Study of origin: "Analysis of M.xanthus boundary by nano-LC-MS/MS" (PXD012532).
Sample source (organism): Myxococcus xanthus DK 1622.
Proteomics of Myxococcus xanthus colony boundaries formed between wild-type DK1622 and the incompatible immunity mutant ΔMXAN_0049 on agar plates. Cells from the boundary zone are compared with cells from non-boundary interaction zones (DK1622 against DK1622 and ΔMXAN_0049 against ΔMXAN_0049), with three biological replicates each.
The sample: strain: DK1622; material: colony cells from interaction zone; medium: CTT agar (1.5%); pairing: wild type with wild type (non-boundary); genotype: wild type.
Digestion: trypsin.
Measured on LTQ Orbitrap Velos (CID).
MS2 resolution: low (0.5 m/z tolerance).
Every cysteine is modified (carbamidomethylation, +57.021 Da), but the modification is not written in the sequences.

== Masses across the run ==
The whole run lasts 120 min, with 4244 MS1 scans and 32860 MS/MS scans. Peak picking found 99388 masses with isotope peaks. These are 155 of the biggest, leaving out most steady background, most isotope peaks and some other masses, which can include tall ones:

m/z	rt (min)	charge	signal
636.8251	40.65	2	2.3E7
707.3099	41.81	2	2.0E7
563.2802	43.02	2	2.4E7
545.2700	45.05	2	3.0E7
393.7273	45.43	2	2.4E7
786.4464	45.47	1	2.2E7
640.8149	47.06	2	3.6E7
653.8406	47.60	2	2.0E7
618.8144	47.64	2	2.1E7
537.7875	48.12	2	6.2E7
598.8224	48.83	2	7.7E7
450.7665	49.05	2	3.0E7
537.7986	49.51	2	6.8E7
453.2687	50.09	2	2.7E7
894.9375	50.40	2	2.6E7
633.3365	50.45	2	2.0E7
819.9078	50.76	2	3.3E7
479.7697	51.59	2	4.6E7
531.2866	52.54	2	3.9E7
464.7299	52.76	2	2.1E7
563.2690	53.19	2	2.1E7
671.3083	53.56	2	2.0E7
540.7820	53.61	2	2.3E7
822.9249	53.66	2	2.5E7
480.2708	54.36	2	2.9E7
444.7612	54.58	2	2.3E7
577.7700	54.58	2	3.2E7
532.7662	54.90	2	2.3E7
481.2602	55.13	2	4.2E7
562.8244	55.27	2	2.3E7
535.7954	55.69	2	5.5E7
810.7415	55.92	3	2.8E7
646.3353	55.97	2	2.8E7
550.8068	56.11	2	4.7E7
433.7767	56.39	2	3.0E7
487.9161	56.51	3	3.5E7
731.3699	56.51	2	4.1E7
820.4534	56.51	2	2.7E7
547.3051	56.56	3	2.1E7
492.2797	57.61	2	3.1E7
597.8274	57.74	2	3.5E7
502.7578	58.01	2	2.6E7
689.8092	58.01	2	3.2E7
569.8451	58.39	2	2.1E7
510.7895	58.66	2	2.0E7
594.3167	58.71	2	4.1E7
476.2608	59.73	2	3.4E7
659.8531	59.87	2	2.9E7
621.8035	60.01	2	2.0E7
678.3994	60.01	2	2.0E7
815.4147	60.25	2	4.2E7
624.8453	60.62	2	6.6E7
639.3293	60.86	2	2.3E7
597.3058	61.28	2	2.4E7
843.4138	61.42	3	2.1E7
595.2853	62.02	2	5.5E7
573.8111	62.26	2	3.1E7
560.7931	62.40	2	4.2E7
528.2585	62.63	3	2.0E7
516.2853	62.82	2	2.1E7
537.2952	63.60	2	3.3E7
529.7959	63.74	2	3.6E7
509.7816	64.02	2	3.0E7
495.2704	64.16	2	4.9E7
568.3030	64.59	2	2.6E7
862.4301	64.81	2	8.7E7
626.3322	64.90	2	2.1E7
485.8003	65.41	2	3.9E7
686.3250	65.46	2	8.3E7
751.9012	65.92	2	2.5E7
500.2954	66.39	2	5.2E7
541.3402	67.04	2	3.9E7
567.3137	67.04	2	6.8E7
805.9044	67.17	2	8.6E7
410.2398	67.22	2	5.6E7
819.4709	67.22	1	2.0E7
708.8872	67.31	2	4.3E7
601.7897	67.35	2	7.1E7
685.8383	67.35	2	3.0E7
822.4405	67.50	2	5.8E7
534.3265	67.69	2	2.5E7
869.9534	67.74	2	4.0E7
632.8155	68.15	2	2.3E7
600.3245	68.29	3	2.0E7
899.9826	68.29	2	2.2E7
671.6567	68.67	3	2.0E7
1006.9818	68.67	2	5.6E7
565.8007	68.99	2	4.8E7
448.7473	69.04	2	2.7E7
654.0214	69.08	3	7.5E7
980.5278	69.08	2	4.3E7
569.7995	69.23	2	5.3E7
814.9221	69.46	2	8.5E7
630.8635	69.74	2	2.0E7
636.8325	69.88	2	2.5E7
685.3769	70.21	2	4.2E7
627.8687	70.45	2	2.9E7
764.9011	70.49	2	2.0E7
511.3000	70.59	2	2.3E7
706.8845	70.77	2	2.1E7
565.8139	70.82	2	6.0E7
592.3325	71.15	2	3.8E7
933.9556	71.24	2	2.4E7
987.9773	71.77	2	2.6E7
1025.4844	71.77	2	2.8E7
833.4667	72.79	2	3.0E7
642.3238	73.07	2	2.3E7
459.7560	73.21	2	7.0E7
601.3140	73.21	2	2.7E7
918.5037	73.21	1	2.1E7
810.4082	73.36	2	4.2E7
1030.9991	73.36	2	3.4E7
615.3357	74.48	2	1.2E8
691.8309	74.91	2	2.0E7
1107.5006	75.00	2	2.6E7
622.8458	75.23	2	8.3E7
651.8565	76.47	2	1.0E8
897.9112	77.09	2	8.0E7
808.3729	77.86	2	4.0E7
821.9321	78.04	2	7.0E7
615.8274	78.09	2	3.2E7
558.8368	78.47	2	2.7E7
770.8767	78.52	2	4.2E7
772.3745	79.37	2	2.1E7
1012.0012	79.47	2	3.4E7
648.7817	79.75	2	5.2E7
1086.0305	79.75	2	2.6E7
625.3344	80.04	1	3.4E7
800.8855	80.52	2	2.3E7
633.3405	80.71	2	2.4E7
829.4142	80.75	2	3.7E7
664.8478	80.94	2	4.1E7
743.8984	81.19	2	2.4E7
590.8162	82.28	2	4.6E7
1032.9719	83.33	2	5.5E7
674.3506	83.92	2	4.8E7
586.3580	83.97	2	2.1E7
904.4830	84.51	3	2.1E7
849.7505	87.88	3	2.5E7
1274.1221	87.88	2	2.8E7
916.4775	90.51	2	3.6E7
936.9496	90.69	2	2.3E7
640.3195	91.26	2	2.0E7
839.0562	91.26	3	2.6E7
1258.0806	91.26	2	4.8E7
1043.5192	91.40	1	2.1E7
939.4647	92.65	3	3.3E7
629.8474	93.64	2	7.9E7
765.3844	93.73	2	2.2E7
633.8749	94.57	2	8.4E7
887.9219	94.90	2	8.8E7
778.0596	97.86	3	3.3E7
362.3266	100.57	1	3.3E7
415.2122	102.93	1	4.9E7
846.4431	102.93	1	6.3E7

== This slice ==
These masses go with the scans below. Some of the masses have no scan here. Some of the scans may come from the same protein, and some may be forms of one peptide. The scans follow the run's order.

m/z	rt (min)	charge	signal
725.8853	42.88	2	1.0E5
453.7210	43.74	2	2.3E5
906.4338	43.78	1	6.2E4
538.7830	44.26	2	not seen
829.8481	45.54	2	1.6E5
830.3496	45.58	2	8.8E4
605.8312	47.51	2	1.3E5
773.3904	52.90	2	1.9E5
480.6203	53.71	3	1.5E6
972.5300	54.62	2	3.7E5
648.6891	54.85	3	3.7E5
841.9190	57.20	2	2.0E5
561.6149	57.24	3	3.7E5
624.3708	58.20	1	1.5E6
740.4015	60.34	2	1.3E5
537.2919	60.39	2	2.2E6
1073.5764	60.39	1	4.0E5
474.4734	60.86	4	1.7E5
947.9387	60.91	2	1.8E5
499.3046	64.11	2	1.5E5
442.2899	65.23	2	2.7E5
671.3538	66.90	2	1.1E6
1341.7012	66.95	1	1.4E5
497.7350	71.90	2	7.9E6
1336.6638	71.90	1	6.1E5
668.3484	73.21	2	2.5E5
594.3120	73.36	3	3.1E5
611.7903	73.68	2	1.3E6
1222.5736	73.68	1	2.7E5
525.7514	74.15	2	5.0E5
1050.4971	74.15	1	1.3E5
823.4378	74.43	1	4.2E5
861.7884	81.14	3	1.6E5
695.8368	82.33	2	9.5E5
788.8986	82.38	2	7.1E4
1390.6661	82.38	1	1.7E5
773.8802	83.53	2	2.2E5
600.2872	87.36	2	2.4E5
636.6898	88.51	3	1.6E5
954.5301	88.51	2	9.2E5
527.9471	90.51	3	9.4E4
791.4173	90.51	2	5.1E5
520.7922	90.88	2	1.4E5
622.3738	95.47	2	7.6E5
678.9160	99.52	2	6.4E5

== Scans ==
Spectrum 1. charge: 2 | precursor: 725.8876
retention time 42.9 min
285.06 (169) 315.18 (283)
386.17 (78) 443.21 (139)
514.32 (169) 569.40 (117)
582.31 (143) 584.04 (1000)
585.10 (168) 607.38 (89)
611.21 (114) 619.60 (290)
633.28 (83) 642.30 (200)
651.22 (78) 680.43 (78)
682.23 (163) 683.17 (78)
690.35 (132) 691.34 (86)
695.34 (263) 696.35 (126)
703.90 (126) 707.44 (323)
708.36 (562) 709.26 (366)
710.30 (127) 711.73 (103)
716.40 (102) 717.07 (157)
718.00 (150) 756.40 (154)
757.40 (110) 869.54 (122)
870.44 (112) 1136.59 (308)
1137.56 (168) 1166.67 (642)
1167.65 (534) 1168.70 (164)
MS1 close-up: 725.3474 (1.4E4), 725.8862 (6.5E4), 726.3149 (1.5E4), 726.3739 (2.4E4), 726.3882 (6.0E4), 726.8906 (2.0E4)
Marked peaks: 315.18 (y_3 +PAK) | 386.17 (y_4 +A) | 443.21 (y_5 +G) | 514.32 (y_6 +A) | 642.30 (y_8 +GA) | 756.40 (y_9 +N) | 869.54 (y_10 +I) | 1166.67 (y_13 +PEA) | 584.04 (y_13++) | 619.60 (y_14++ +A) | 690.35 (y_16++ +AA) | 285.06 (b_4) | 582.31 (b_7 +PEA) | 695.34 (b_8 +I) | 1136.59 (b_14) | 717.07 (precursor-H2O++) | 696.35 (b_8 M+1) | 1137.56 (b_14 M+1) | 1167.65 (y_13 M+1)
Rank 1: AAAAPEAINGAAGAPAK
Confidence in the match: firm, 99%

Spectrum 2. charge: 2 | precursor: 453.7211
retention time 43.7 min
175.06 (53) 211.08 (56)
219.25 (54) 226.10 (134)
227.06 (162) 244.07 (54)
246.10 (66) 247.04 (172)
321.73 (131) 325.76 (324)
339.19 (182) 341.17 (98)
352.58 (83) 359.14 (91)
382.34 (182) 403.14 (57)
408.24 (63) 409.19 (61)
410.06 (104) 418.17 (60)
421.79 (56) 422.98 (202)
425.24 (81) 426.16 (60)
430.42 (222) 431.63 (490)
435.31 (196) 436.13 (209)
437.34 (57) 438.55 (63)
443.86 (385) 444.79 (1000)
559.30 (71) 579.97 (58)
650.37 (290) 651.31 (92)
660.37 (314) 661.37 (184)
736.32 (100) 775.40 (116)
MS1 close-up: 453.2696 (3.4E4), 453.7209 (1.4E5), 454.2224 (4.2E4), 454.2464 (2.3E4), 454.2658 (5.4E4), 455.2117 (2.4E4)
Marked peaks: 175.06 (y_1 +R) | 246.10 (y_2 +A) | 359.14 (y_3 +L) | 430.42 (y_4 +A) | 559.30 (y_5 +E) | 660.37 (y_6 +T) | 775.40 (y_7 +D) | 247.04 (b_2 +MD) | 341.17 (y_3-H2O) | 219.25 (a_2) | 444.79 (precursor-H2O++)
Rank 1: MDTEALAR
Confidence in the match: firm, 99%

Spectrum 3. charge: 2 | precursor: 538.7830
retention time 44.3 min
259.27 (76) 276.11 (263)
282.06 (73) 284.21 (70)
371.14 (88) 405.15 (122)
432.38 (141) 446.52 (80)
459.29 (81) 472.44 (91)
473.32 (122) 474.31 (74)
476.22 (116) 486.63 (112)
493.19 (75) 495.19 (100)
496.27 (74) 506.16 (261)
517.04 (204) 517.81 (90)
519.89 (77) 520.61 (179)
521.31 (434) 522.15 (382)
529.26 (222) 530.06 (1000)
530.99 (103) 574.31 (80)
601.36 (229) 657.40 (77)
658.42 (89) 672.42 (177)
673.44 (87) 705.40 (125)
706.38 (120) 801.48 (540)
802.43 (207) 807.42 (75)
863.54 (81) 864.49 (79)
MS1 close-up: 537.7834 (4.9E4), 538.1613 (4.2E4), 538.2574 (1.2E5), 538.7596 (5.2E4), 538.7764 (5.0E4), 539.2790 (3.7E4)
Marked peaks: 473.32 (y_4) | 601.36 (y_6 +GA) | 672.42 (y_7 +A) | 801.48 (y_8 +E) | 276.11 (b_2 +FQ) | 405.15 (b_3 +E) | 476.22 (b_4 +A) | 259.27 (b_2-NH3) | 459.29 (b_4-NH3) | 657.40 (b_7-H2O) | 530.06 (precursor-H2O++) | 673.44 (y_7 M+1) | 802.43 (y_8 M+1)
Rank 1: FQEAGAANIR
Confidence in the match: fair, 70%

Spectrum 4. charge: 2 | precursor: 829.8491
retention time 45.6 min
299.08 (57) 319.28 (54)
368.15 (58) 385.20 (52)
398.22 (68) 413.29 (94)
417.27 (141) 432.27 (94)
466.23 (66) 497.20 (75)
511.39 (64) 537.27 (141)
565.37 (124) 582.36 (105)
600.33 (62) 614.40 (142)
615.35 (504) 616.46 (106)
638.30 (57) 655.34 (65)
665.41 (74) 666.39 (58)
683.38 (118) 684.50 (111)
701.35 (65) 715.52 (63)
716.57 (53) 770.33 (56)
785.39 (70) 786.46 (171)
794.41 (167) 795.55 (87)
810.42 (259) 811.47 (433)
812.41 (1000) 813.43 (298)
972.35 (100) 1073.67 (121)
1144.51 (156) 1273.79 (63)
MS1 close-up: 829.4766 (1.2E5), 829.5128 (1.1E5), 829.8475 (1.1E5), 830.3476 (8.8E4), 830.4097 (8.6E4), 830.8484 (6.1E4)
Marked peaks: 537.27 (y_4) | 812.41 (y_6 +QF) | 972.35 (y_7 +C) | 1073.67 (y_8 +T) | 1144.51 (y_9 +A) | 794.41 (y_6-H2O) | 368.15 (b_4-H2O) | 497.20 (b_5-H2O) | 795.55 (y_6-H2O M+1) | 813.43 (y_6 M+1)
Rank 1: EGQAEATCQFCTTR
Confidence in the match: firm, 99%

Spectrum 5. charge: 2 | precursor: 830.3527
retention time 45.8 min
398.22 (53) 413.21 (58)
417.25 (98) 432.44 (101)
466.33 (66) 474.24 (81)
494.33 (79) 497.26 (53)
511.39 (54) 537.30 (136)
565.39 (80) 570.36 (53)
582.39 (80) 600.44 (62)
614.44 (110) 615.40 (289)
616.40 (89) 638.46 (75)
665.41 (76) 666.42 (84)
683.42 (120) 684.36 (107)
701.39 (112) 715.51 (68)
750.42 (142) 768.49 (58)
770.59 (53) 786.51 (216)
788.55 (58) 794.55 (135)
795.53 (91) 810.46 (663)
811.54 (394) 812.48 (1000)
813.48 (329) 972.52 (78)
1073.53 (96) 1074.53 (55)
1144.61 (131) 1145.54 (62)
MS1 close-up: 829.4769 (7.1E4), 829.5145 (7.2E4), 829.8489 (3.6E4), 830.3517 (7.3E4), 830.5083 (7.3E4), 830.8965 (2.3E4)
Marked peaks: 537.30 (y_4) | 684.36 (y_5 +F) | 812.48 (y_6 +Q) | 972.52 (y_7 +C) | 1073.53 (y_8 +T) | 1144.61 (y_9 +A) | 666.42 (y_5-H2O) | 497.26 (b_5-H2O) | 813.48 (y_6 M+1) | 1074.53 (y_8 M+1) | 1145.54 (y_9 M+1)
Rank 1: EGQAEATCQFCTTR via the M+1 peak
Confidence in the match: good, 90%

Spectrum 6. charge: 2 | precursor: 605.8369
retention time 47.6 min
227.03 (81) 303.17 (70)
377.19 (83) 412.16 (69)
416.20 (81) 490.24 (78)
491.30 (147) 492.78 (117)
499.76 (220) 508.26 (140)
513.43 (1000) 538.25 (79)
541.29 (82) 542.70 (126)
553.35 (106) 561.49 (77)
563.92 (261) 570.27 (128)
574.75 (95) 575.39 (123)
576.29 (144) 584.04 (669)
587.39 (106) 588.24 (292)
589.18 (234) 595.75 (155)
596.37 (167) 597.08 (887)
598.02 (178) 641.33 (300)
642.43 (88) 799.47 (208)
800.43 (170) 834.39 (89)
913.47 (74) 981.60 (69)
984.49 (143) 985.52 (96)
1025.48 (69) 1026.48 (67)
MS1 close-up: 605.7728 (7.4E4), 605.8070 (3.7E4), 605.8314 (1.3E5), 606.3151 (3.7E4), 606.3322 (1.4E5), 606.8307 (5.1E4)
Marked peaks: 303.17 (y_2 +QR) | 416.20 (y_3 +L) | 641.33 (y_5 +PQ) | 984.49 (y_8 +DNN) | 492.78 (y_8++) | 227.03 (b_2 +LL) | 570.27 (b_5 +DNN) | 553.35 (b_5-NH3) | 597.08 (precursor-H2O++) | 642.43 (y_5 M+1) | 985.52 (y_8 M+1)
Rank 1: LLDNNPQLQR
Confidence in the match: good, 90%

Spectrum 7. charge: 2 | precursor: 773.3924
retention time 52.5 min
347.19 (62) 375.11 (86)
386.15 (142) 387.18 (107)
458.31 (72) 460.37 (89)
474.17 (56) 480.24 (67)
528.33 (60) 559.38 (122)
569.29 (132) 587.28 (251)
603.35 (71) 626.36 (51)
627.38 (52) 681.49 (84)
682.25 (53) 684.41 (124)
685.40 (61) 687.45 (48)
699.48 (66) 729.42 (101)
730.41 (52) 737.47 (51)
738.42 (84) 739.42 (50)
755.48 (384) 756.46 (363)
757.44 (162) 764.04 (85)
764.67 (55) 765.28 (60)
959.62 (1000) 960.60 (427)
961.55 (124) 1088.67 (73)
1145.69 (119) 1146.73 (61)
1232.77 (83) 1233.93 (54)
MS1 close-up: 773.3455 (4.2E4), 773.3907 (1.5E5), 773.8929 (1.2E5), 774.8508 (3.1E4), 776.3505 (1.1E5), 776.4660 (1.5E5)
Marked peaks: 347.19 (y_3 +TAR) | 460.37 (y_4 +L) | 959.62 (y_9) | 1088.67 (y_10 +E) | 1145.69 (y_11 +G) | 1232.77 (y_12 +S) | 681.49 (y_13++ +E) | 458.31 (b_5) | 587.28 (b_6 +E) | 684.41 (b_7 +P) | 569.29 (b_6-H2O) | 559.38 (y_5 or a_6) | 764.67 (precursor-H2O++) | 685.40 (b_7 M+1) | 960.60 (y_9 M+1) | 1146.73 (y_11 M+1) | 1233.93 (y_12 M+1)
Rank 1: IAESGEPSSEVLTAR
Confidence in the match: firm, 99%

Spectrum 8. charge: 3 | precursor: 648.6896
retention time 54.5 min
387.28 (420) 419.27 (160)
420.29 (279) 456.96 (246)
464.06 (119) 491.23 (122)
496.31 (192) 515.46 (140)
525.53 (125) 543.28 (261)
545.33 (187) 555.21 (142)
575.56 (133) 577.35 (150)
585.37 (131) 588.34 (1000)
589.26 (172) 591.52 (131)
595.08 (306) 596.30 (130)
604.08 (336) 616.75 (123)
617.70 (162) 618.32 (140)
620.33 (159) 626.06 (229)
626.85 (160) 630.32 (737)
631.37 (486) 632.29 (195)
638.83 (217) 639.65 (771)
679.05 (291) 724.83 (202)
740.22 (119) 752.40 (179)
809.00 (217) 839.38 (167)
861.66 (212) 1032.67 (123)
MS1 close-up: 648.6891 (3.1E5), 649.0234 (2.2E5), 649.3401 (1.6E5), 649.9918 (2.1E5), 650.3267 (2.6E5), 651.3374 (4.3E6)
Marked peaks: 491.23 (y_4) | 588.34 (y_5 +P) | 456.96 (y_9++) | 724.83 (y_15++) | 809.00 (y_17++ +PA) | 496.31 (b_5) | 1032.67 (b_11) | 679.05 (b_15++) | 589.26 (y_5 M+1)
Rank 1: IITPAPPPASSPGAVPSTQR
Confidence in the match: good, 90%

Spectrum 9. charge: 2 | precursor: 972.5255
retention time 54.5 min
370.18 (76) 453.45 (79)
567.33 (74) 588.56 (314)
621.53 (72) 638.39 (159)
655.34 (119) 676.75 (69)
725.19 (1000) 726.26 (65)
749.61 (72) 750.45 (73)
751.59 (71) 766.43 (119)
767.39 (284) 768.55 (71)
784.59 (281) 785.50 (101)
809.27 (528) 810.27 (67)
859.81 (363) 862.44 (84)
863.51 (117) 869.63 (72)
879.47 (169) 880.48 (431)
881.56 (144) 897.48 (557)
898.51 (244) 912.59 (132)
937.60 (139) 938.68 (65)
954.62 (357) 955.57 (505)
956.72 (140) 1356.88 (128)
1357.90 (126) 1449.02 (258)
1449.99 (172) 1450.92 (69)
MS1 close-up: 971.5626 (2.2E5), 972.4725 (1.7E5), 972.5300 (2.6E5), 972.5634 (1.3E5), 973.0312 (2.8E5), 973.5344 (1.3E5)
Same neutral mass as scan 8, in a different charge state and at about the same time. The peaks in common include scan 8's y_5, y_15++ and y_17++.
Marked peaks: 588.56 (y_5) | 912.59 (y_9) | 676.75 (y_14++) | 1449.02 (y_15 +P) | 725.19 (y_15++) | 809.27 (y_17++ +PA) | 859.81 (y_18++ +T) | 1356.88 (b_15) | 1357.90 (b_15 M+1) | 1449.99 (y_15 M+1)
Rank 1: IITPAPPPASSPGAVPSTQR
Confidence in the match: good, 90%

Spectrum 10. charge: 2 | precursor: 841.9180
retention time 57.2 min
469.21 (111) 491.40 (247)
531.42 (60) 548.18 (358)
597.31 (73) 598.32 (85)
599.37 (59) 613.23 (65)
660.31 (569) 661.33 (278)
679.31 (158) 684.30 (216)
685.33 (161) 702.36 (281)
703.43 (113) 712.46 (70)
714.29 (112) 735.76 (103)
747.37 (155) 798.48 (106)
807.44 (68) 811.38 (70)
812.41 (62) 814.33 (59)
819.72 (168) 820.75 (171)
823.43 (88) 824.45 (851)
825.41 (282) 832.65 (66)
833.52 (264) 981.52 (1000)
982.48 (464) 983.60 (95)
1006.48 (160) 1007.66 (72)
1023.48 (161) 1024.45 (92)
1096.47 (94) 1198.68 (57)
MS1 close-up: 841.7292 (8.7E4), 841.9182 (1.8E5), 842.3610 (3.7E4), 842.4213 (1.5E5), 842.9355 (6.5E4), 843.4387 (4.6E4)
Marked peaks: 660.31 (y_5) | 747.37 (y_6 +S) | 981.52 (y_8 +PH) | 491.40 (y_8++) | 1096.47 (y_9 +D) | 712.46 (y_12++ +LLT) | 702.36 (b_6) | 1023.48 (b_9 +PHS) | 469.21 (b_4-NH3) | 684.30 (b_6-H2O) | 1006.48 (b_9-NH3) | 661.33 (y_5 M+1) | 703.43 (b_6 M+1) | 982.48 (y_8 M+1) | 1007.66 (b_9-NH3 M+1) | 1024.45 (b_9 M+1)
Rank 1: QMLLTDPHSPPQYR
Confidence in the match: good, 90%

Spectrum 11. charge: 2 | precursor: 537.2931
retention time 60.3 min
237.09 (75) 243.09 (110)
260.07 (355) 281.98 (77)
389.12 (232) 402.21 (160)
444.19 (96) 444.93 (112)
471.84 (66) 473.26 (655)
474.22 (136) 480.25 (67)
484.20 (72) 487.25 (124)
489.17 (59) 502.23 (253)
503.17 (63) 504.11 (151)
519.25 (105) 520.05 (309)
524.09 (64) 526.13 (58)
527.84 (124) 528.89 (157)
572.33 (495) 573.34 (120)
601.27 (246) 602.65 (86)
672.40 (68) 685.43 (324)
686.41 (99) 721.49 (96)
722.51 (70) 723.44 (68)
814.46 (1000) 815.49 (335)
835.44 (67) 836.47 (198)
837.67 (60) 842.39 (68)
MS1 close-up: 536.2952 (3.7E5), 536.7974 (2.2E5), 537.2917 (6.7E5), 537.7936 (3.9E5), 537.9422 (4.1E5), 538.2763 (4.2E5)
Marked peaks: 402.21 (y_3 +NLR) | 473.26 (y_4 +A) | 237.09 (y_4++) | 572.33 (y_5 +V) | 685.43 (y_6 +L) | 814.46 (y_7 +E) | 471.84 (y_8++ +Q) | 260.07 (b_2 +MQ) | 389.12 (b_3 +E) | 502.23 (b_4 +L) | 601.27 (b_5 +V) | 672.40 (b_6 +A) | 243.09 (b_2-NH3) | 484.20 (b_4-H2O) | 474.22 (y_4 M+1) | 503.17 (b_4 M+1) | 573.34 (y_5 M+1) | 686.41 (y_6 M+1) | 815.49 (y_7 M+1)
Rank 1: MQELVANLR
Confidence in the match: firm, 99%

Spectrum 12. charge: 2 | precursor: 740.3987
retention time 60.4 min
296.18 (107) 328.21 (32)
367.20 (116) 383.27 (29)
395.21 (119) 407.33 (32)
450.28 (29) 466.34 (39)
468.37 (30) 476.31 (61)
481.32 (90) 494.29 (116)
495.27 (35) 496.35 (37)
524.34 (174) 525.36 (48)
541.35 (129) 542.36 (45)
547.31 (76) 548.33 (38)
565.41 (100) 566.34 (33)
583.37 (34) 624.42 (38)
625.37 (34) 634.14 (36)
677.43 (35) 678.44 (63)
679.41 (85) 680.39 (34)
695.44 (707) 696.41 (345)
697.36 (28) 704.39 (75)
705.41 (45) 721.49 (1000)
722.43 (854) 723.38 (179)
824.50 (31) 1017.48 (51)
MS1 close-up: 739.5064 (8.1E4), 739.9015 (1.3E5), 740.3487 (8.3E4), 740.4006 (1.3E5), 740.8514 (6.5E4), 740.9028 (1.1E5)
Marked peaks: 824.50 (y_8) | 328.21 (b_3 +LVD) | 678.44 (y_6-H2O) | 679.41 (y_6-NH3) | 367.20 (b_4-H2O) | 481.32 (b_6-H2O) | 680.39 (y_6-NH3 M+1)
Rank 1: LVDGGGGVAGELGHIK via the M+1 peak
Confidence in the match: speculative, 30%
Could also be: ALPDVRFFADTAR via the M+1 peak [speculative, 5%]

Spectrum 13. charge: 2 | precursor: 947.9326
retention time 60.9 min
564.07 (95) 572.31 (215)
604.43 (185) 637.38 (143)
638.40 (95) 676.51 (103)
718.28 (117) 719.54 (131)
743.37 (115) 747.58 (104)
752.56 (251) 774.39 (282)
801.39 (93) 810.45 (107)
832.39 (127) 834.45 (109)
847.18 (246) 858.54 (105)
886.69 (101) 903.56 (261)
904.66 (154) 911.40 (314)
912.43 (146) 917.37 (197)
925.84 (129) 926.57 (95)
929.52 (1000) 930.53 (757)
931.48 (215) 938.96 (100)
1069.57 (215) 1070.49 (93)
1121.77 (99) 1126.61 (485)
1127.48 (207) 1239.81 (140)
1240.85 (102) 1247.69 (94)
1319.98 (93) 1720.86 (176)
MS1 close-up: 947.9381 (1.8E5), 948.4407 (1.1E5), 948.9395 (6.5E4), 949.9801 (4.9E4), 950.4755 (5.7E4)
Marked peaks: 637.38 (y_5) | 774.39 (y_6 +H) | 911.40 (y_7 +H) | 1069.57 (y_9 +GT) | 1126.61 (y_10 +G) | 564.07 (y_10++) | 1239.81 (y_11 +L) | 752.56 (y_13++ +YT) | 1720.86 (b_15) | 938.96 (precursor-H2O++) | 912.43 (y_7 M+1) | 1070.49 (y_9 M+1) | 1127.48 (y_10 M+1) | 1240.85 (y_11 M+1)
Rank 1: IYDYTLGGTHHFEADR
Confidence in the match: firm, 99%

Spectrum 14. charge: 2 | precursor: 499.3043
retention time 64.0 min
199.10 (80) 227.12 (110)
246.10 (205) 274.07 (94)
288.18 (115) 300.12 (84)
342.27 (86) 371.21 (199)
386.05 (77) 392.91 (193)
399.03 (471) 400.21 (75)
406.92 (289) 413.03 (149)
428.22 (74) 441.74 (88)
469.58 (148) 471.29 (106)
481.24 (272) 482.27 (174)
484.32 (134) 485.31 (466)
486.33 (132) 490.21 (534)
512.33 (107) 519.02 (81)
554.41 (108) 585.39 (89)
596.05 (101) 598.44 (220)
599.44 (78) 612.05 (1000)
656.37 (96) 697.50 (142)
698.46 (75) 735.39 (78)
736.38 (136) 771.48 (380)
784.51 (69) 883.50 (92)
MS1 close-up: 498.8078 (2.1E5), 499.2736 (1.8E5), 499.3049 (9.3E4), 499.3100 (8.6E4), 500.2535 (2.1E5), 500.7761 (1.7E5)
Marked peaks: 274.07 (y_2 +VR) | 371.21 (y_3 +P) | 484.32 (y_4 +L) | 585.39 (y_5 +T) | 656.37 (y_6 +A) | 771.48 (y_7 +D) | 386.05 (y_7++) | 227.12 (b_2 +LL) | 342.27 (b_3 +D) | 199.10 (a_2) | 490.21 (precursor-H2O++)
Rank 1: LLDATLPVR
Confidence in the match: firm, 99%

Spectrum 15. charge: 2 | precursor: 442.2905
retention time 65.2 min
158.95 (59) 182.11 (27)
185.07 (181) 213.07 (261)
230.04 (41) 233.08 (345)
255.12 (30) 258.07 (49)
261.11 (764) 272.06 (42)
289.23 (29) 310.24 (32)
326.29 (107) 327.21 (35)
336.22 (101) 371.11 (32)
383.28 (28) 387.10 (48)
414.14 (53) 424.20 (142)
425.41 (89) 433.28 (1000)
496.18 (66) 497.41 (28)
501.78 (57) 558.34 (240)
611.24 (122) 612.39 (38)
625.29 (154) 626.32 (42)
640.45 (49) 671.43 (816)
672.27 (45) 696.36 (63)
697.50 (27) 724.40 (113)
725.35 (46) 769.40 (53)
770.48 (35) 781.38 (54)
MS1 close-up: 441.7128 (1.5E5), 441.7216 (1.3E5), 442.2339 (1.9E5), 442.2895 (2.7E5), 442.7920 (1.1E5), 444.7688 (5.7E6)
Marked peaks: 387.10 (y_3 +VLR) | 558.34 (y_6 +GGG) | 671.43 (y_7 +L) | 336.22 (y_7++) | 213.07 (b_2 +LV) | 326.29 (b_3 +L) | 383.28 (b_4 +G) | 185.07 (a_2) | 433.28 (precursor-H2O++) | 672.27 (y_7 M+1)
Rank 1: LVLGGGVLR
Confidence in the match: firm, 99%

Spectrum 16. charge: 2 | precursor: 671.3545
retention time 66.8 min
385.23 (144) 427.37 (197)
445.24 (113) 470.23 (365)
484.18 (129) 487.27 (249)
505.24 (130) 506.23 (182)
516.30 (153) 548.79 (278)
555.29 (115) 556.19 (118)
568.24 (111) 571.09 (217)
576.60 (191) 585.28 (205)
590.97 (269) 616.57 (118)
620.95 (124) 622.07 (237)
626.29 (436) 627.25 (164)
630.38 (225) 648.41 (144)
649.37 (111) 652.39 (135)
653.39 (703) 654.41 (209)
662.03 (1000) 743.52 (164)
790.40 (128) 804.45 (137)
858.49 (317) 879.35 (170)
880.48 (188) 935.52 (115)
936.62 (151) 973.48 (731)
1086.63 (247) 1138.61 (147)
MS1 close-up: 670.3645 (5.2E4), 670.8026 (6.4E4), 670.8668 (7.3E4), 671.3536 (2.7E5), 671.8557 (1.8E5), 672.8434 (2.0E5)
Marked peaks: 445.24 (y_4) | 516.30 (y_5 +A) | 630.38 (y_6 +N) | 743.52 (y_7 +L) | 858.49 (y_8 +D) | 973.48 (y_9 +D) | 487.27 (y_9++) | 1086.63 (y_10 +I) | 484.18 (b_5) | 1138.61 (b_11) | 427.37 (y_4-H2O) | 879.35 (b_9-H2O) | 880.48 (b_9-NH3) | 662.03 (precursor-H2O++)
Rank 1: GPTIDDLNALQGK
Confidence in the match: firm, 99%

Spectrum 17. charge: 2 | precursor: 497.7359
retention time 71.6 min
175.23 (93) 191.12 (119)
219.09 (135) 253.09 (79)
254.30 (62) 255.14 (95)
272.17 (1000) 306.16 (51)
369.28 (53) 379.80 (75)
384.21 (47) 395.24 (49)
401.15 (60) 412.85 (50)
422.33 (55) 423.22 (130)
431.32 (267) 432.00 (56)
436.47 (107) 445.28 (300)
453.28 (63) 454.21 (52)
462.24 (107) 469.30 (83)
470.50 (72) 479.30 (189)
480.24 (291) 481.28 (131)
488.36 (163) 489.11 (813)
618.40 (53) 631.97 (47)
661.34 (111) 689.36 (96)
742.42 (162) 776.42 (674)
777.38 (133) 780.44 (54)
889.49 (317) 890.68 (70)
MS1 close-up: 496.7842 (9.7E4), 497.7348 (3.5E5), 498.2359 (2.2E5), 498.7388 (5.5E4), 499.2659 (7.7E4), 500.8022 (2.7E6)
Marked peaks: none made
Rank 1: no confident match

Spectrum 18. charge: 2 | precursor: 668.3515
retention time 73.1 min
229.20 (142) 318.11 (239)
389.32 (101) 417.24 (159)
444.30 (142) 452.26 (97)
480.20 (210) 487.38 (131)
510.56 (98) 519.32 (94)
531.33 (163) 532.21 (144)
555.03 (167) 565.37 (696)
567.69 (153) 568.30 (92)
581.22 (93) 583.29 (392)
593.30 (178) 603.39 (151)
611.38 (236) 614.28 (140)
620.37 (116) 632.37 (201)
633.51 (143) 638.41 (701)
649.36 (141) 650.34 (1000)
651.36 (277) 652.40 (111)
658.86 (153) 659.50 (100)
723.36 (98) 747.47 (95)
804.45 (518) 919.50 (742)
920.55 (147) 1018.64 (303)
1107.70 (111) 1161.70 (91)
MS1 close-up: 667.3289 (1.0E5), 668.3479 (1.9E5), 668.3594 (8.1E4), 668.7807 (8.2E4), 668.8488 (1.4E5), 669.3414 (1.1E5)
Marked peaks: 444.30 (y_4) | 531.33 (y_5 +S) | 632.37 (y_6 +T) | 747.47 (y_7 +D) | 804.45 (y_8 +G) | 919.50 (y_9 +D) | 1018.64 (y_10 +V) | 583.29 (y_11++ +F) | 318.11 (b_3 +GLF) | 417.24 (b_4 +V) | 1161.70 (b_12) | 389.32 (a_4) | 659.50 (precursor-H2O++) | 920.55 (y_9 M+1)
Rank 1: GLFVDGDTSGLVR
Confidence in the match: firm, 99%

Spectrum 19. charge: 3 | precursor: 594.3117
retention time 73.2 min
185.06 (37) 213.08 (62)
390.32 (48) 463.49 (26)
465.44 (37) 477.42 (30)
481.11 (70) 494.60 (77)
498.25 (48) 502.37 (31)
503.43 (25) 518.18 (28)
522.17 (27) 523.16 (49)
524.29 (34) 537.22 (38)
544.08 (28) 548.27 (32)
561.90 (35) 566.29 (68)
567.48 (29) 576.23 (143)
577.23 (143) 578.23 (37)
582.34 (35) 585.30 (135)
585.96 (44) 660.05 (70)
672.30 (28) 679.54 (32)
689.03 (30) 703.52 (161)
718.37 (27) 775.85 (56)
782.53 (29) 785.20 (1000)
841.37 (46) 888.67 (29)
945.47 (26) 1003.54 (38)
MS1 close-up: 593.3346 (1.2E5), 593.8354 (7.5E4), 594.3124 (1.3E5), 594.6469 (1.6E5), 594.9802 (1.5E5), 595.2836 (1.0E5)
Marked peaks: 566.29 (y_5) | 660.05 (y_12++) | 703.52 (y_13++ +S) | 785.20 (y_14++ +Y) | 841.37 (y_15++ +L) | 213.08 (b_2 +VL) | 548.27 (y_5-H2O) | 185.06 (a_2) | 567.48 (y_5 M+1)
Rank 1: VLYSDVNPLTITTAHH
Confidence in the match: firm, 99%

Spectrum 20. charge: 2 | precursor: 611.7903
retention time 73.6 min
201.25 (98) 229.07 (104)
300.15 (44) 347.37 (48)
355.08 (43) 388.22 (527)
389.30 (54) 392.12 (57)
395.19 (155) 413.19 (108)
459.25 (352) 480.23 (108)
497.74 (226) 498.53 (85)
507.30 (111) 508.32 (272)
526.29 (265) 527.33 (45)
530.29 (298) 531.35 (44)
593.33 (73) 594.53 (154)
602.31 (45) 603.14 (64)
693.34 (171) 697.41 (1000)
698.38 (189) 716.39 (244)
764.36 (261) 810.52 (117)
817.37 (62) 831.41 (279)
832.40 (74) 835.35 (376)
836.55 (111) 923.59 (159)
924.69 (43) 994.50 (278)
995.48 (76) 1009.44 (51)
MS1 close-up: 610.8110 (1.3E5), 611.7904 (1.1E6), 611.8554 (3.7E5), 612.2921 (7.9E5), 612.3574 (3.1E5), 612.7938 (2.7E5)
Marked peaks: 388.22 (y_4) | 459.25 (y_5 +A) | 530.29 (y_6 +A) | 716.39 (y_7 +W) | 831.41 (y_8 +D) | 994.50 (y_9 +Y) | 497.74 (y_9++) | 229.07 (b_2 +DL) | 392.12 (b_3 +Y) | 507.30 (b_4 +D) | 693.34 (b_5 +W) | 764.36 (b_6 +A) | 835.35 (b_7 +A) | 817.37 (b_7-H2O) | 201.25 (a_2) | 389.30 (y_4 M+1) | 531.35 (y_6 M+1) | 832.40 (y_8 M+1) | 995.48 (y_9 M+1)
Rank 1: DLYDWAAPGSK
Confidence in the match: firm, 99%

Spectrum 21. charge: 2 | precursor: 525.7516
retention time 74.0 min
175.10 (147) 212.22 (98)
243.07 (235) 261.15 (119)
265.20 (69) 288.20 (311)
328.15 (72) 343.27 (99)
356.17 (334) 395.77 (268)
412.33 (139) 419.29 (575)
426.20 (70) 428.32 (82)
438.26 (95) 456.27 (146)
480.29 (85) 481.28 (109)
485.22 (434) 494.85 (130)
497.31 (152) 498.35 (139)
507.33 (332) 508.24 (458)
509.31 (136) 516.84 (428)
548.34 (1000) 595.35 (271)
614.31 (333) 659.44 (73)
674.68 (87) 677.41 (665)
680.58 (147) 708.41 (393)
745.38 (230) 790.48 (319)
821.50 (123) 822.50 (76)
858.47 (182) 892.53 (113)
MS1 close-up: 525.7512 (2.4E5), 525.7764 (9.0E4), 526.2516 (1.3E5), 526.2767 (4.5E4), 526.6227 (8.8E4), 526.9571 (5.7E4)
Marked peaks: 175.10 (y_1 +R) | 288.20 (y_2 +L) | 419.29 (y_3 +M) | 548.34 (y_4 +E) | 677.41 (y_5 +E) | 790.48 (y_6 +L) | 395.77 (y_6++) | 261.15 (b_2 +EM) | 659.44 (y_5-H2O) | 243.07 (b_2-H2O) | 356.17 (b_3-H2O) | 485.22 (b_4-H2O) | 614.31 (b_5-H2O) | 745.38 (b_6-H2O) | 858.47 (b_7-H2O) | 516.84 (precursor-H2O++)
Rank 1: EMLEEMLR
Confidence in the match: firm, 99%

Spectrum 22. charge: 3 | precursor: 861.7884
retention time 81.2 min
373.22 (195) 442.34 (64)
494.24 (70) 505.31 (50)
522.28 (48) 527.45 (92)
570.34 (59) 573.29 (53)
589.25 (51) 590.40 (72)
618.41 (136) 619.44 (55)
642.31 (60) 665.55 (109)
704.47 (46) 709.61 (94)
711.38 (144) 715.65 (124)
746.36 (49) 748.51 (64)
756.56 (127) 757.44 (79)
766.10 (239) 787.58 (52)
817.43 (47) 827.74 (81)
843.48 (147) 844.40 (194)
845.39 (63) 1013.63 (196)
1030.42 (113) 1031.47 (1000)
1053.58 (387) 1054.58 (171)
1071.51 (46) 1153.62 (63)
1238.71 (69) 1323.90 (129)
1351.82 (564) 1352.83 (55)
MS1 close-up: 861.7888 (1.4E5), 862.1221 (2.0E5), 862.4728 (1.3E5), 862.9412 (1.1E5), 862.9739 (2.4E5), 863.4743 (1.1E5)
Marked peaks: 642.31 (y_6) | 827.74 (y_9 +GGA) | 1053.58 (y_11 +PE) | 527.45 (y_11++) | 756.56 (b_7) | 709.61 (b_13++) | 766.10 (b_14++ +L) | 1071.51 (b_21++) | 787.58 (y_16-H2O++) | 757.44 (b_7 M+1) | 1054.58 (y_11 M+1)
Rank 1: QSDQLPSHVLLAQLPEGGAAEPLGR
Confidence in the match: good, 90%

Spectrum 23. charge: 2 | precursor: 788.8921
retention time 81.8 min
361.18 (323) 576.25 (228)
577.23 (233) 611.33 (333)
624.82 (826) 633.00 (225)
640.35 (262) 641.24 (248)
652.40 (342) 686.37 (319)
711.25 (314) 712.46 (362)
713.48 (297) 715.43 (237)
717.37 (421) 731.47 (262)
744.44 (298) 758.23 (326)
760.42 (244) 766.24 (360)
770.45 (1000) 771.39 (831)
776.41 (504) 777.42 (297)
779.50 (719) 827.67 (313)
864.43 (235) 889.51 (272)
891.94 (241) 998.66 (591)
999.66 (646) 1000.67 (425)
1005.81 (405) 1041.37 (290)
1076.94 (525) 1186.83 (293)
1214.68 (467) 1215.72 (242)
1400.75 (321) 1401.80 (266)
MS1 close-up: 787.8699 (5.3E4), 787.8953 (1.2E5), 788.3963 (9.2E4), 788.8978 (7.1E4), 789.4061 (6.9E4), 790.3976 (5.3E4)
Marked peaks: 776.41 (y_7) | 889.51 (y_8 +I) | 686.37 (b_6) | 1400.75 (b_13) | 777.42 (y_7 M+1) | 1401.80 (b_13 M+1)
Rank 1: DQETLVIGGIMQDR via the M+2 peak
Confidence in the match: speculative, 20%
Could also be: TTPQGTAGGARDTWR via the M+2 peak [speculative, 10%]

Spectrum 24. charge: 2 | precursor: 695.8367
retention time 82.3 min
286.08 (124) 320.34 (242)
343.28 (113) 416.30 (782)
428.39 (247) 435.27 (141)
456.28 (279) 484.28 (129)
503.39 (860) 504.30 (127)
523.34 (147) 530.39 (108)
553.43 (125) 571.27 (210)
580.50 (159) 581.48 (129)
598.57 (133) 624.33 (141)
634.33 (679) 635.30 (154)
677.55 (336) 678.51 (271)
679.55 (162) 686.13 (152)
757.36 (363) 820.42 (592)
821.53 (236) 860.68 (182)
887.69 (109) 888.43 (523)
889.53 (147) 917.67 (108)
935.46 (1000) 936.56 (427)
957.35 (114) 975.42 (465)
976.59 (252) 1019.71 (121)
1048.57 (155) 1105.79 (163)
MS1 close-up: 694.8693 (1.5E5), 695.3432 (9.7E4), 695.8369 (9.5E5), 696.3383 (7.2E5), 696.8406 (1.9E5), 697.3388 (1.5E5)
Marked peaks: 416.30 (y_4) | 503.39 (y_5 +S) | 634.33 (y_6 +M) | 820.42 (y_7 +W) | 935.46 (y_8 +D) | 1048.57 (y_9 +L) | 286.08 (b_3 +GID) | 343.28 (b_4 +G) | 456.28 (b_5 +L) | 571.27 (b_6 +D) | 757.36 (b_7 +W) | 888.43 (b_8 +M) | 975.42 (b_9 +S) | 957.35 (b_9-H2O) | 553.43 (y_10++ or b_6-H2O) | 504.30 (y_5 M+1) | 635.30 (y_6 M+1) | 821.53 (y_7 M+1) | 889.53 (b_8 M+1) | 936.56 (y_8 M+1) | 976.59 (b_9 M+1)
Rank 1: GIDGLDWMSPATK
Confidence in the match: firm, 99%

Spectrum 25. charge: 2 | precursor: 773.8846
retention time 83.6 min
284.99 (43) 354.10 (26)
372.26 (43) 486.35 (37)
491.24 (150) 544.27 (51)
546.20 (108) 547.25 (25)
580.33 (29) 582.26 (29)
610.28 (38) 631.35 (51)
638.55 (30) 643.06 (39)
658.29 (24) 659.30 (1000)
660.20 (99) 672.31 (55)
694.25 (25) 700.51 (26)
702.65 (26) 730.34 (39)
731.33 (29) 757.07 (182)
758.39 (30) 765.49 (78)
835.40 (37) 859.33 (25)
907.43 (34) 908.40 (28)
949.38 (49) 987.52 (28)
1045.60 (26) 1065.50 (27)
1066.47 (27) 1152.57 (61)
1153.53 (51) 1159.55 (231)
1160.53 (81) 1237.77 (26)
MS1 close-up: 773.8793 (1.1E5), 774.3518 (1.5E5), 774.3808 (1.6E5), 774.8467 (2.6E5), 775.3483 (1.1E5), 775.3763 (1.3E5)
Marked peaks: 631.35 (y_5) | 907.43 (y_7 +FE) | 1065.50 (y_9 +SA) | 1152.57 (y_10 +S) | 1153.53 (y_10 M+1)
Rank 1: APLLSSAFEQAHFE
Confidence in the match: fair, 70%

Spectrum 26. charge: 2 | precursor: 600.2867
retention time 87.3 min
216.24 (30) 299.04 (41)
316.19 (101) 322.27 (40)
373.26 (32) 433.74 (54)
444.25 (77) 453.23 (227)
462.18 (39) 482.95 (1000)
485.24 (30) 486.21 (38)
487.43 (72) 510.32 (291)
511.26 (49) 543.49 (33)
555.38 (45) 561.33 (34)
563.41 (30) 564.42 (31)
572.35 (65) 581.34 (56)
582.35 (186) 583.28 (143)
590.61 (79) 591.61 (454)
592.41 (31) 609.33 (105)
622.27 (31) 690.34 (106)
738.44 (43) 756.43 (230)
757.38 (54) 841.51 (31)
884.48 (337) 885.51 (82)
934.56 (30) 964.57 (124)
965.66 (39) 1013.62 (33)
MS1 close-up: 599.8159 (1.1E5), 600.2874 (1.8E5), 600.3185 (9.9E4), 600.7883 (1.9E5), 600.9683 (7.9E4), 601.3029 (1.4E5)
Marked peaks: 322.27 (y_2 +FR) | 453.23 (y_3 +M) | 510.32 (y_4 +G) | 609.33 (y_5 +V) | 756.43 (y_6 +F) | 884.48 (y_7 +Q) | 1013.62 (y_8 +E) | 316.19 (b_2 +WE) | 444.25 (b_3 +Q) | 690.34 (b_5 +FV) | 738.44 (y_6-H2O) | 563.41 (a_4) | 591.61 (precursor-H2O++) | 511.26 (y_4 M+1) | 757.38 (y_6 M+1) | 885.51 (y_7 M+1)
Rank 1: WEQFVGMFR
Confidence in the match: firm, 99%

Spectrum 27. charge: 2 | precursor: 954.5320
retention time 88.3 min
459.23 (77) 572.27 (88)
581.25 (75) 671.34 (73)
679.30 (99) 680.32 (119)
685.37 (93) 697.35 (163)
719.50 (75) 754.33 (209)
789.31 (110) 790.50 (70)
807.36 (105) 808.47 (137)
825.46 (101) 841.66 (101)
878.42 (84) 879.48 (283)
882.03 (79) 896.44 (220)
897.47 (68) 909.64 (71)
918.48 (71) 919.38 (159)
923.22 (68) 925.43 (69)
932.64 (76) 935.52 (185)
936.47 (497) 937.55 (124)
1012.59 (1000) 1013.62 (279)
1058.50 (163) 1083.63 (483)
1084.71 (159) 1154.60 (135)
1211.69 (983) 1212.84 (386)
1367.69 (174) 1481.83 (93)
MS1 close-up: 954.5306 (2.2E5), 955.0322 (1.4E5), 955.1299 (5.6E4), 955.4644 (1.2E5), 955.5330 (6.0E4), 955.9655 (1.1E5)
Marked peaks: 459.23 (y_4) | 572.27 (y_5 +L) | 685.37 (y_6 +L) | 1012.59 (y_9 +PTE) | 1083.63 (y_10 +A) | 1154.60 (y_11 +A) | 1211.69 (y_12 +G) | 1367.69 (y_14 +GV) | 1481.83 (y_15 +N) | 841.66 (y_17++ +EA) | 697.35 (b_7) | 754.33 (b_8 +G) | 825.46 (b_9 +A) | 896.44 (b_10 +A) | 581.25 (b_6-NH3) | 679.30 (b_7-H2O) | 680.32 (b_7-NH3) | 807.36 (b_9-H2O) | 808.47 (b_9-NH3) | 878.42 (b_10-H2O) | 879.48 (b_10-NH3) | 1013.62 (y_9 M+1) | 1084.71 (y_10 M+1) | 1212.84 (y_12 M+1)
Rank 1: LLEANGVGAAPTELLNLGR
Confidence in the match: firm, 99%

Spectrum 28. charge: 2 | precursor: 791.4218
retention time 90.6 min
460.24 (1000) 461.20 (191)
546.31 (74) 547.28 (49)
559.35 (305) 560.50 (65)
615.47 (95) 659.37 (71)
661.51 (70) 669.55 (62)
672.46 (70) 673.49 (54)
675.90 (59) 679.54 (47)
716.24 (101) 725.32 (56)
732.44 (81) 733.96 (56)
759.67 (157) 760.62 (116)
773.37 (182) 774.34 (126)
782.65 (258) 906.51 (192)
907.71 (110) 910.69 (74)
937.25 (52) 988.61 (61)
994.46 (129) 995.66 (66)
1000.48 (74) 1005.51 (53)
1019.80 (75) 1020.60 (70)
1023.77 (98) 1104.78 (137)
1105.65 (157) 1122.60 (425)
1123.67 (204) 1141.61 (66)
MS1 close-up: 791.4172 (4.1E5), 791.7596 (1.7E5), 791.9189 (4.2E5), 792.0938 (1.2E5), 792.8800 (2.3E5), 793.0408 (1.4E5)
Marked peaks: 460.24 (y_4) | 559.35 (y_5 +V) | 672.46 (y_6 +L) | 759.67 (y_7 +S) | 906.51 (y_8 +F) | 1019.80 (y_9 +L) | 910.69 (b_8) | 1023.77 (b_9 +L) | 1122.60 (b_10 +V) | 546.31 (b_5-NH3) | 659.37 (b_6-NH3) | 1005.51 (b_9-H2O) | 1104.78 (b_10-H2O) | 1105.65 (b_10-NH3) | 782.65 (precursor-H2O++) | 461.20 (y_4 M+1) | 560.50 (y_5 M+1) | 907.71 (y_8 M+1) | 1123.67 (b_10 M+1)
Rank 1: QAAEYLFSLVPSTR
Confidence in the match: good, 90%

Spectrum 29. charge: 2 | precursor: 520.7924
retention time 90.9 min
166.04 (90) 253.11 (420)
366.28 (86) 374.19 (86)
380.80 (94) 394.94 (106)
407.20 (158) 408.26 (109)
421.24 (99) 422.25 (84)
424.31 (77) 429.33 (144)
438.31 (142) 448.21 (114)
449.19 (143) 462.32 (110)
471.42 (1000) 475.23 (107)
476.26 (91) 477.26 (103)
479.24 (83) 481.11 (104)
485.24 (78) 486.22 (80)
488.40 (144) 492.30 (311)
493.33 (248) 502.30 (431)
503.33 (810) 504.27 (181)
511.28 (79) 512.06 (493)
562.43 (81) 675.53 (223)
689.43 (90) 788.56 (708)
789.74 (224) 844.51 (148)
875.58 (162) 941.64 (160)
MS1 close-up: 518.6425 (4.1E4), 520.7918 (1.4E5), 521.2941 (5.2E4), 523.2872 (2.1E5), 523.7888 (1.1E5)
Marked peaks: 166.04 (y_1 +F) | 253.11 (y_2 +S) | 366.28 (y_3 +L) | 479.24 (y_4 +L) | 844.51 (y_7 +DIH) | 941.64 (y_8 +P) | 471.42 (y_8++) | 562.43 (b_5) | 675.53 (b_6 +L) | 788.56 (b_7 +L) | 394.94 (b_7++) | 875.58 (b_8 +S) | 438.31 (b_8++) | 407.20 (b_4-H2O) | 512.06 (precursor-H2O++) | 789.74 (b_7 M+1)
Rank 1: VPDIHLLSF
Confidence in the match: firm, 99%

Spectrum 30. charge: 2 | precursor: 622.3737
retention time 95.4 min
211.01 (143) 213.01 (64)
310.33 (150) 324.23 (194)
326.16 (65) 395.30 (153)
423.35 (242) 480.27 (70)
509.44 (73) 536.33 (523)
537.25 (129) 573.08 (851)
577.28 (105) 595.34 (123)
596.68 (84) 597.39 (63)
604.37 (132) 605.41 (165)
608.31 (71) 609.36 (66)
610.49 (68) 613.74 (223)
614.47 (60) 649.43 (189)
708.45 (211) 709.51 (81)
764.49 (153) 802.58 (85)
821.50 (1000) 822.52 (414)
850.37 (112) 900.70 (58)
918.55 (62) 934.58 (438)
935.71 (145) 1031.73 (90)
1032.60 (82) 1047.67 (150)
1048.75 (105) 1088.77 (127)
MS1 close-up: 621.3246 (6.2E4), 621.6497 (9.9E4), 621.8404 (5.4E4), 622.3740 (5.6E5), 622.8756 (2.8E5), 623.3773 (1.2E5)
Marked peaks: 213.01 (y_2 +GH) | 326.16 (y_3 +L) | 536.33 (y_5 +PL) | 649.43 (y_6 +I) | 764.49 (y_7 +D) | 821.50 (y_8 +G) | 934.58 (y_9 +L) | 1047.67 (y_10 +L) | 573.08 (y_11++ +P) | 310.33 (b_3 +VPL) | 423.35 (b_4 +L) | 480.27 (b_5 +G) | 595.34 (b_6 +D) | 708.45 (b_7 +I) | 918.55 (b_9 +PL) | 1031.73 (b_10 +L) | 1088.77 (b_11 +G) | 900.70 (b_9-H2O) | 395.30 (a_4) | 613.74 (precursor-H2O++) | 537.25 (y_5 M+1) | 709.51 (b_7 M+1) | 822.52 (y_8 M+1) | 935.71 (y_9 M+1) | 1048.75 (y_10 M+1)
Rank 1: VPLLGDIPLLGH
Confidence in the match: firm, 99%

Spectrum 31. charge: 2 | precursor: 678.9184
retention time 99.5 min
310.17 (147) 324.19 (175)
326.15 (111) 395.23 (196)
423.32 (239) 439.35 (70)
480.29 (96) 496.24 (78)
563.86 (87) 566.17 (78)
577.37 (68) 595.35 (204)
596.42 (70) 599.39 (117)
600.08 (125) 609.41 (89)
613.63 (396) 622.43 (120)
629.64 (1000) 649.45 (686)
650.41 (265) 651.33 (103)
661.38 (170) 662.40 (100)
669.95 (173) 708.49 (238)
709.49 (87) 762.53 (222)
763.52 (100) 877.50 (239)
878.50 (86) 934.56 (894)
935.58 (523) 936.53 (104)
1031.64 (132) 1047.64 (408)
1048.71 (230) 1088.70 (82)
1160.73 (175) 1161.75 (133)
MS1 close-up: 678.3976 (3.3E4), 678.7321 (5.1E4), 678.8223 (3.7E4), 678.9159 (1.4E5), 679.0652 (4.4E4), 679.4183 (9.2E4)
Against scan 30, the neutral mass is about 113.09 Da heavier. Recurring here: scan 30's b_3, b_4, b_5, b_6, b_7, b_10 and b_11. Moved by the same mass: scan 30's y_2 to 326.15 (y_3 here), y_3 to 439.35 (y_4 here), y_5 to 649.45 (y_6 here), y_6 to 762.53 (y_7 here), y_7 to 877.50 (y_8 here).
Marked peaks: 326.15 (y_3 +GHL) | 439.35 (y_4 +L) | 649.45 (y_6 +PL) | 762.53 (y_7 +I) | 877.50 (y_8 +D) | 934.56 (y_9 +G) | 1047.64 (y_10 +L) | 1160.73 (y_11 +L) | 629.64 (y_12++ +P) | 310.17 (b_3 +VPL) | 423.32 (b_4 +L) | 480.29 (b_5 +G) | 595.35 (b_6 +D) | 708.49 (b_7 +I) | 1031.64 (b_10 +PLL) | 1088.70 (b_11 +G) | 613.63 (b_12++ +H) | 577.37 (b_6-H2O) | 395.23 (a_4) | 669.95 (precursor-H2O++) | 596.42 (b_6 M+1) | 650.41 (y_6 M+1) | 709.49 (b_7 M+1) | 763.52 (y_7 M+1) | 878.50 (y_8 M+1) | 935.58 (y_9 M+1) | 1048.71 (y_10 M+1) | 1161.75 (y_11 M+1)
Rank 1: VPLLGDIPLLGHL
Confidence in the match: firm, 99%

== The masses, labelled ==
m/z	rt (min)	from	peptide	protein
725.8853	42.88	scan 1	AAAAPEAINGAAGAPAK	Uncharacterized protein (Q1D118)
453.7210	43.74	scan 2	MDTEALAR	Methyltransferase (Q1DA09)
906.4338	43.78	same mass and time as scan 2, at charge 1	MDTEALAR	Methyltransferase (Q1DA09)
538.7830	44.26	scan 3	FQEAGAANIR (uncertain)	Uncharacterized protein (Q1D118), if the peptide is right
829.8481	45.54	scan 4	EGQAEATCQFCTTR	Hsp33 family protein (Q1DDE0)
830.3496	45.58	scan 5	EGQAEATCQFCTTR via the M+1 peak	Hsp33 family protein (Q1DDE0)
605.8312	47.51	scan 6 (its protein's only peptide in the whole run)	LLDNNPQLQR	ppc (rests on one peptide)
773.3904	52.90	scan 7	IAESGEPSSEVLTAR	TRAP transporter solute receptor, TAXI family (Q1DA28)
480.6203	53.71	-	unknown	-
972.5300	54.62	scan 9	IITPAPPPASSPGAVPSTQR	gspD
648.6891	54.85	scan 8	IITPAPPPASSPGAVPSTQR	gspD
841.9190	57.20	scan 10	QMLLTDPHSPPQYR	Peptidase, M13 (Neprilysin) family (Q1D7L0)
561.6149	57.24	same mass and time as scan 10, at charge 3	QMLLTDPHSPPQYR	Peptidase, M13 (Neprilysin) family (Q1D7L0)
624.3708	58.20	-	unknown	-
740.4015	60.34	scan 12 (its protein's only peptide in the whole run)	LVDGGGGVAGELGHIK via the M+1 peak (only a guess)	glcK, if the peptide is right (rests on one peptide)
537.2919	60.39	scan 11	MQELVANLR	Peptidase, M13 (Neprilysin) family (Q1D7L0)
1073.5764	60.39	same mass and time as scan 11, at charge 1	MQELVANLR	Peptidase, M13 (Neprilysin) family (Q1D7L0)
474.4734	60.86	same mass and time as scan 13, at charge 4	IYDYTLGGTHHFEADR	Methyltransferase (Q1DA09)
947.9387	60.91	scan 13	IYDYTLGGTHHFEADR	Methyltransferase (Q1DA09)
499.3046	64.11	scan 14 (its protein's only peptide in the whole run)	LLDATLPVR	Patatin-like phospholipase family protein (Q1DAW9) (rests on one peptide)
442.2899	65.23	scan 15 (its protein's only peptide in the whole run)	LVLGGGVLR	glcK (rests on one peptide)
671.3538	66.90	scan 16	GPTIDDLNALQGK	TRAP transporter solute receptor, TAXI family (Q1DA28)
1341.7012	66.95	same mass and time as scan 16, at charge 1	GPTIDDLNALQGK	TRAP transporter solute receptor, TAXI family (Q1DA28)
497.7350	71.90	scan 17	unknown	-
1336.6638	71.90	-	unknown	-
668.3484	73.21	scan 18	GLFVDGDTSGLVR	Hsp33 family protein (Q1DDE0)
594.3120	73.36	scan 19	VLYSDVNPLTITTAHH	Methyltransferase (Q1DA09)
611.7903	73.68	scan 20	DLYDWAAPGSK	Methyltransferase (Q1DA09)
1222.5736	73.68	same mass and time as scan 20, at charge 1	DLYDWAAPGSK	Methyltransferase (Q1DA09)
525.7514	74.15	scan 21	EMLEEMLR	TRAP transporter solute receptor, TAXI family (Q1DA28)
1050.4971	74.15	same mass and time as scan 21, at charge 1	EMLEEMLR	TRAP transporter solute receptor, TAXI family (Q1DA28)
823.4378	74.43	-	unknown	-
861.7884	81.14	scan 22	QSDQLPSHVLLAQLPEGGAAEPLGR	Hsp33 family protein (Q1DDE0)
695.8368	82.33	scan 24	GIDGLDWMSPATK	Peptidase, M13 (Neprilysin) family (Q1D7L0)
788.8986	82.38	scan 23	DQETLVIGGIMQDR via the M+2 peak (only a guess)	gspD, if the peptide is right
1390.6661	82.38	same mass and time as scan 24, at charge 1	GIDGLDWMSPATK	Peptidase, M13 (Neprilysin) family (Q1D7L0)
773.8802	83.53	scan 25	APLLSSAFEQAHFE (uncertain)	Peptidase, M13 (Neprilysin) family (Q1D7L0), if the peptide is right
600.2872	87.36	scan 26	WEQFVGMFR	Methyltransferase (Q1DA09)
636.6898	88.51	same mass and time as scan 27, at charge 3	LLEANGVGAAPTELLNLGR	TRAP transporter solute receptor, TAXI family (Q1DA28)
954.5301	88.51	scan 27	LLEANGVGAAPTELLNLGR	TRAP transporter solute receptor, TAXI family (Q1DA28)
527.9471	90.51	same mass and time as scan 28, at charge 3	QAAEYLFSLVPSTR	Methyltransferase (Q1DA09)
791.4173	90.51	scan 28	QAAEYLFSLVPSTR	Methyltransferase (Q1DA09)
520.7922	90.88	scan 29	VPDIHLLSF	TRAP transporter solute receptor, TAXI family (Q1DA28)
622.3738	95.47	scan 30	VPLLGDIPLLGH	gspD
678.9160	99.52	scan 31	VPLLGDIPLLGHL	gspD

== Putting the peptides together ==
- Scans 2, 13, 19, 20, 26 and 28: 6 peptides of Methyltransferase (MXAN_2293, Q1DA09). These scans cover residues 1-8, 22-51, 98-113, 172-182 and 199-207 of its 269 residues.
- Scans 4, 5, 18 and 22: 3 peptides of Hsp33 family protein (MXAN_1073, Q1DDE0). These scans cover residues 75-87, 149-173 and 264-277 of its 294 residues.
- Scans 7, 16, 21, 27 and 29: 5 peptides of TRAP transporter solute receptor, TAXI family (MXAN_2274, Q1DA28). These scans cover residues 134-146, 164-182, 214-222, 390-397 and 437-451 of its 455 residues.
- Scans 8, 9, 30 and 31: 3 peptides of General secretion pathway protein D (gspD, Q1D9E0). These scans cover residues 674-686 and 778-797 of its 863 residues. Scan 23 may belong here too.
- Scans 10, 11 and 24: 3 peptides of Peptidase, M13 (Neprilysin) family (MXAN_3160, Q1D7L0). These scans cover residues 404-412, 418-430 and 656-669 of its 703 residues. Scan 25 may belong here too.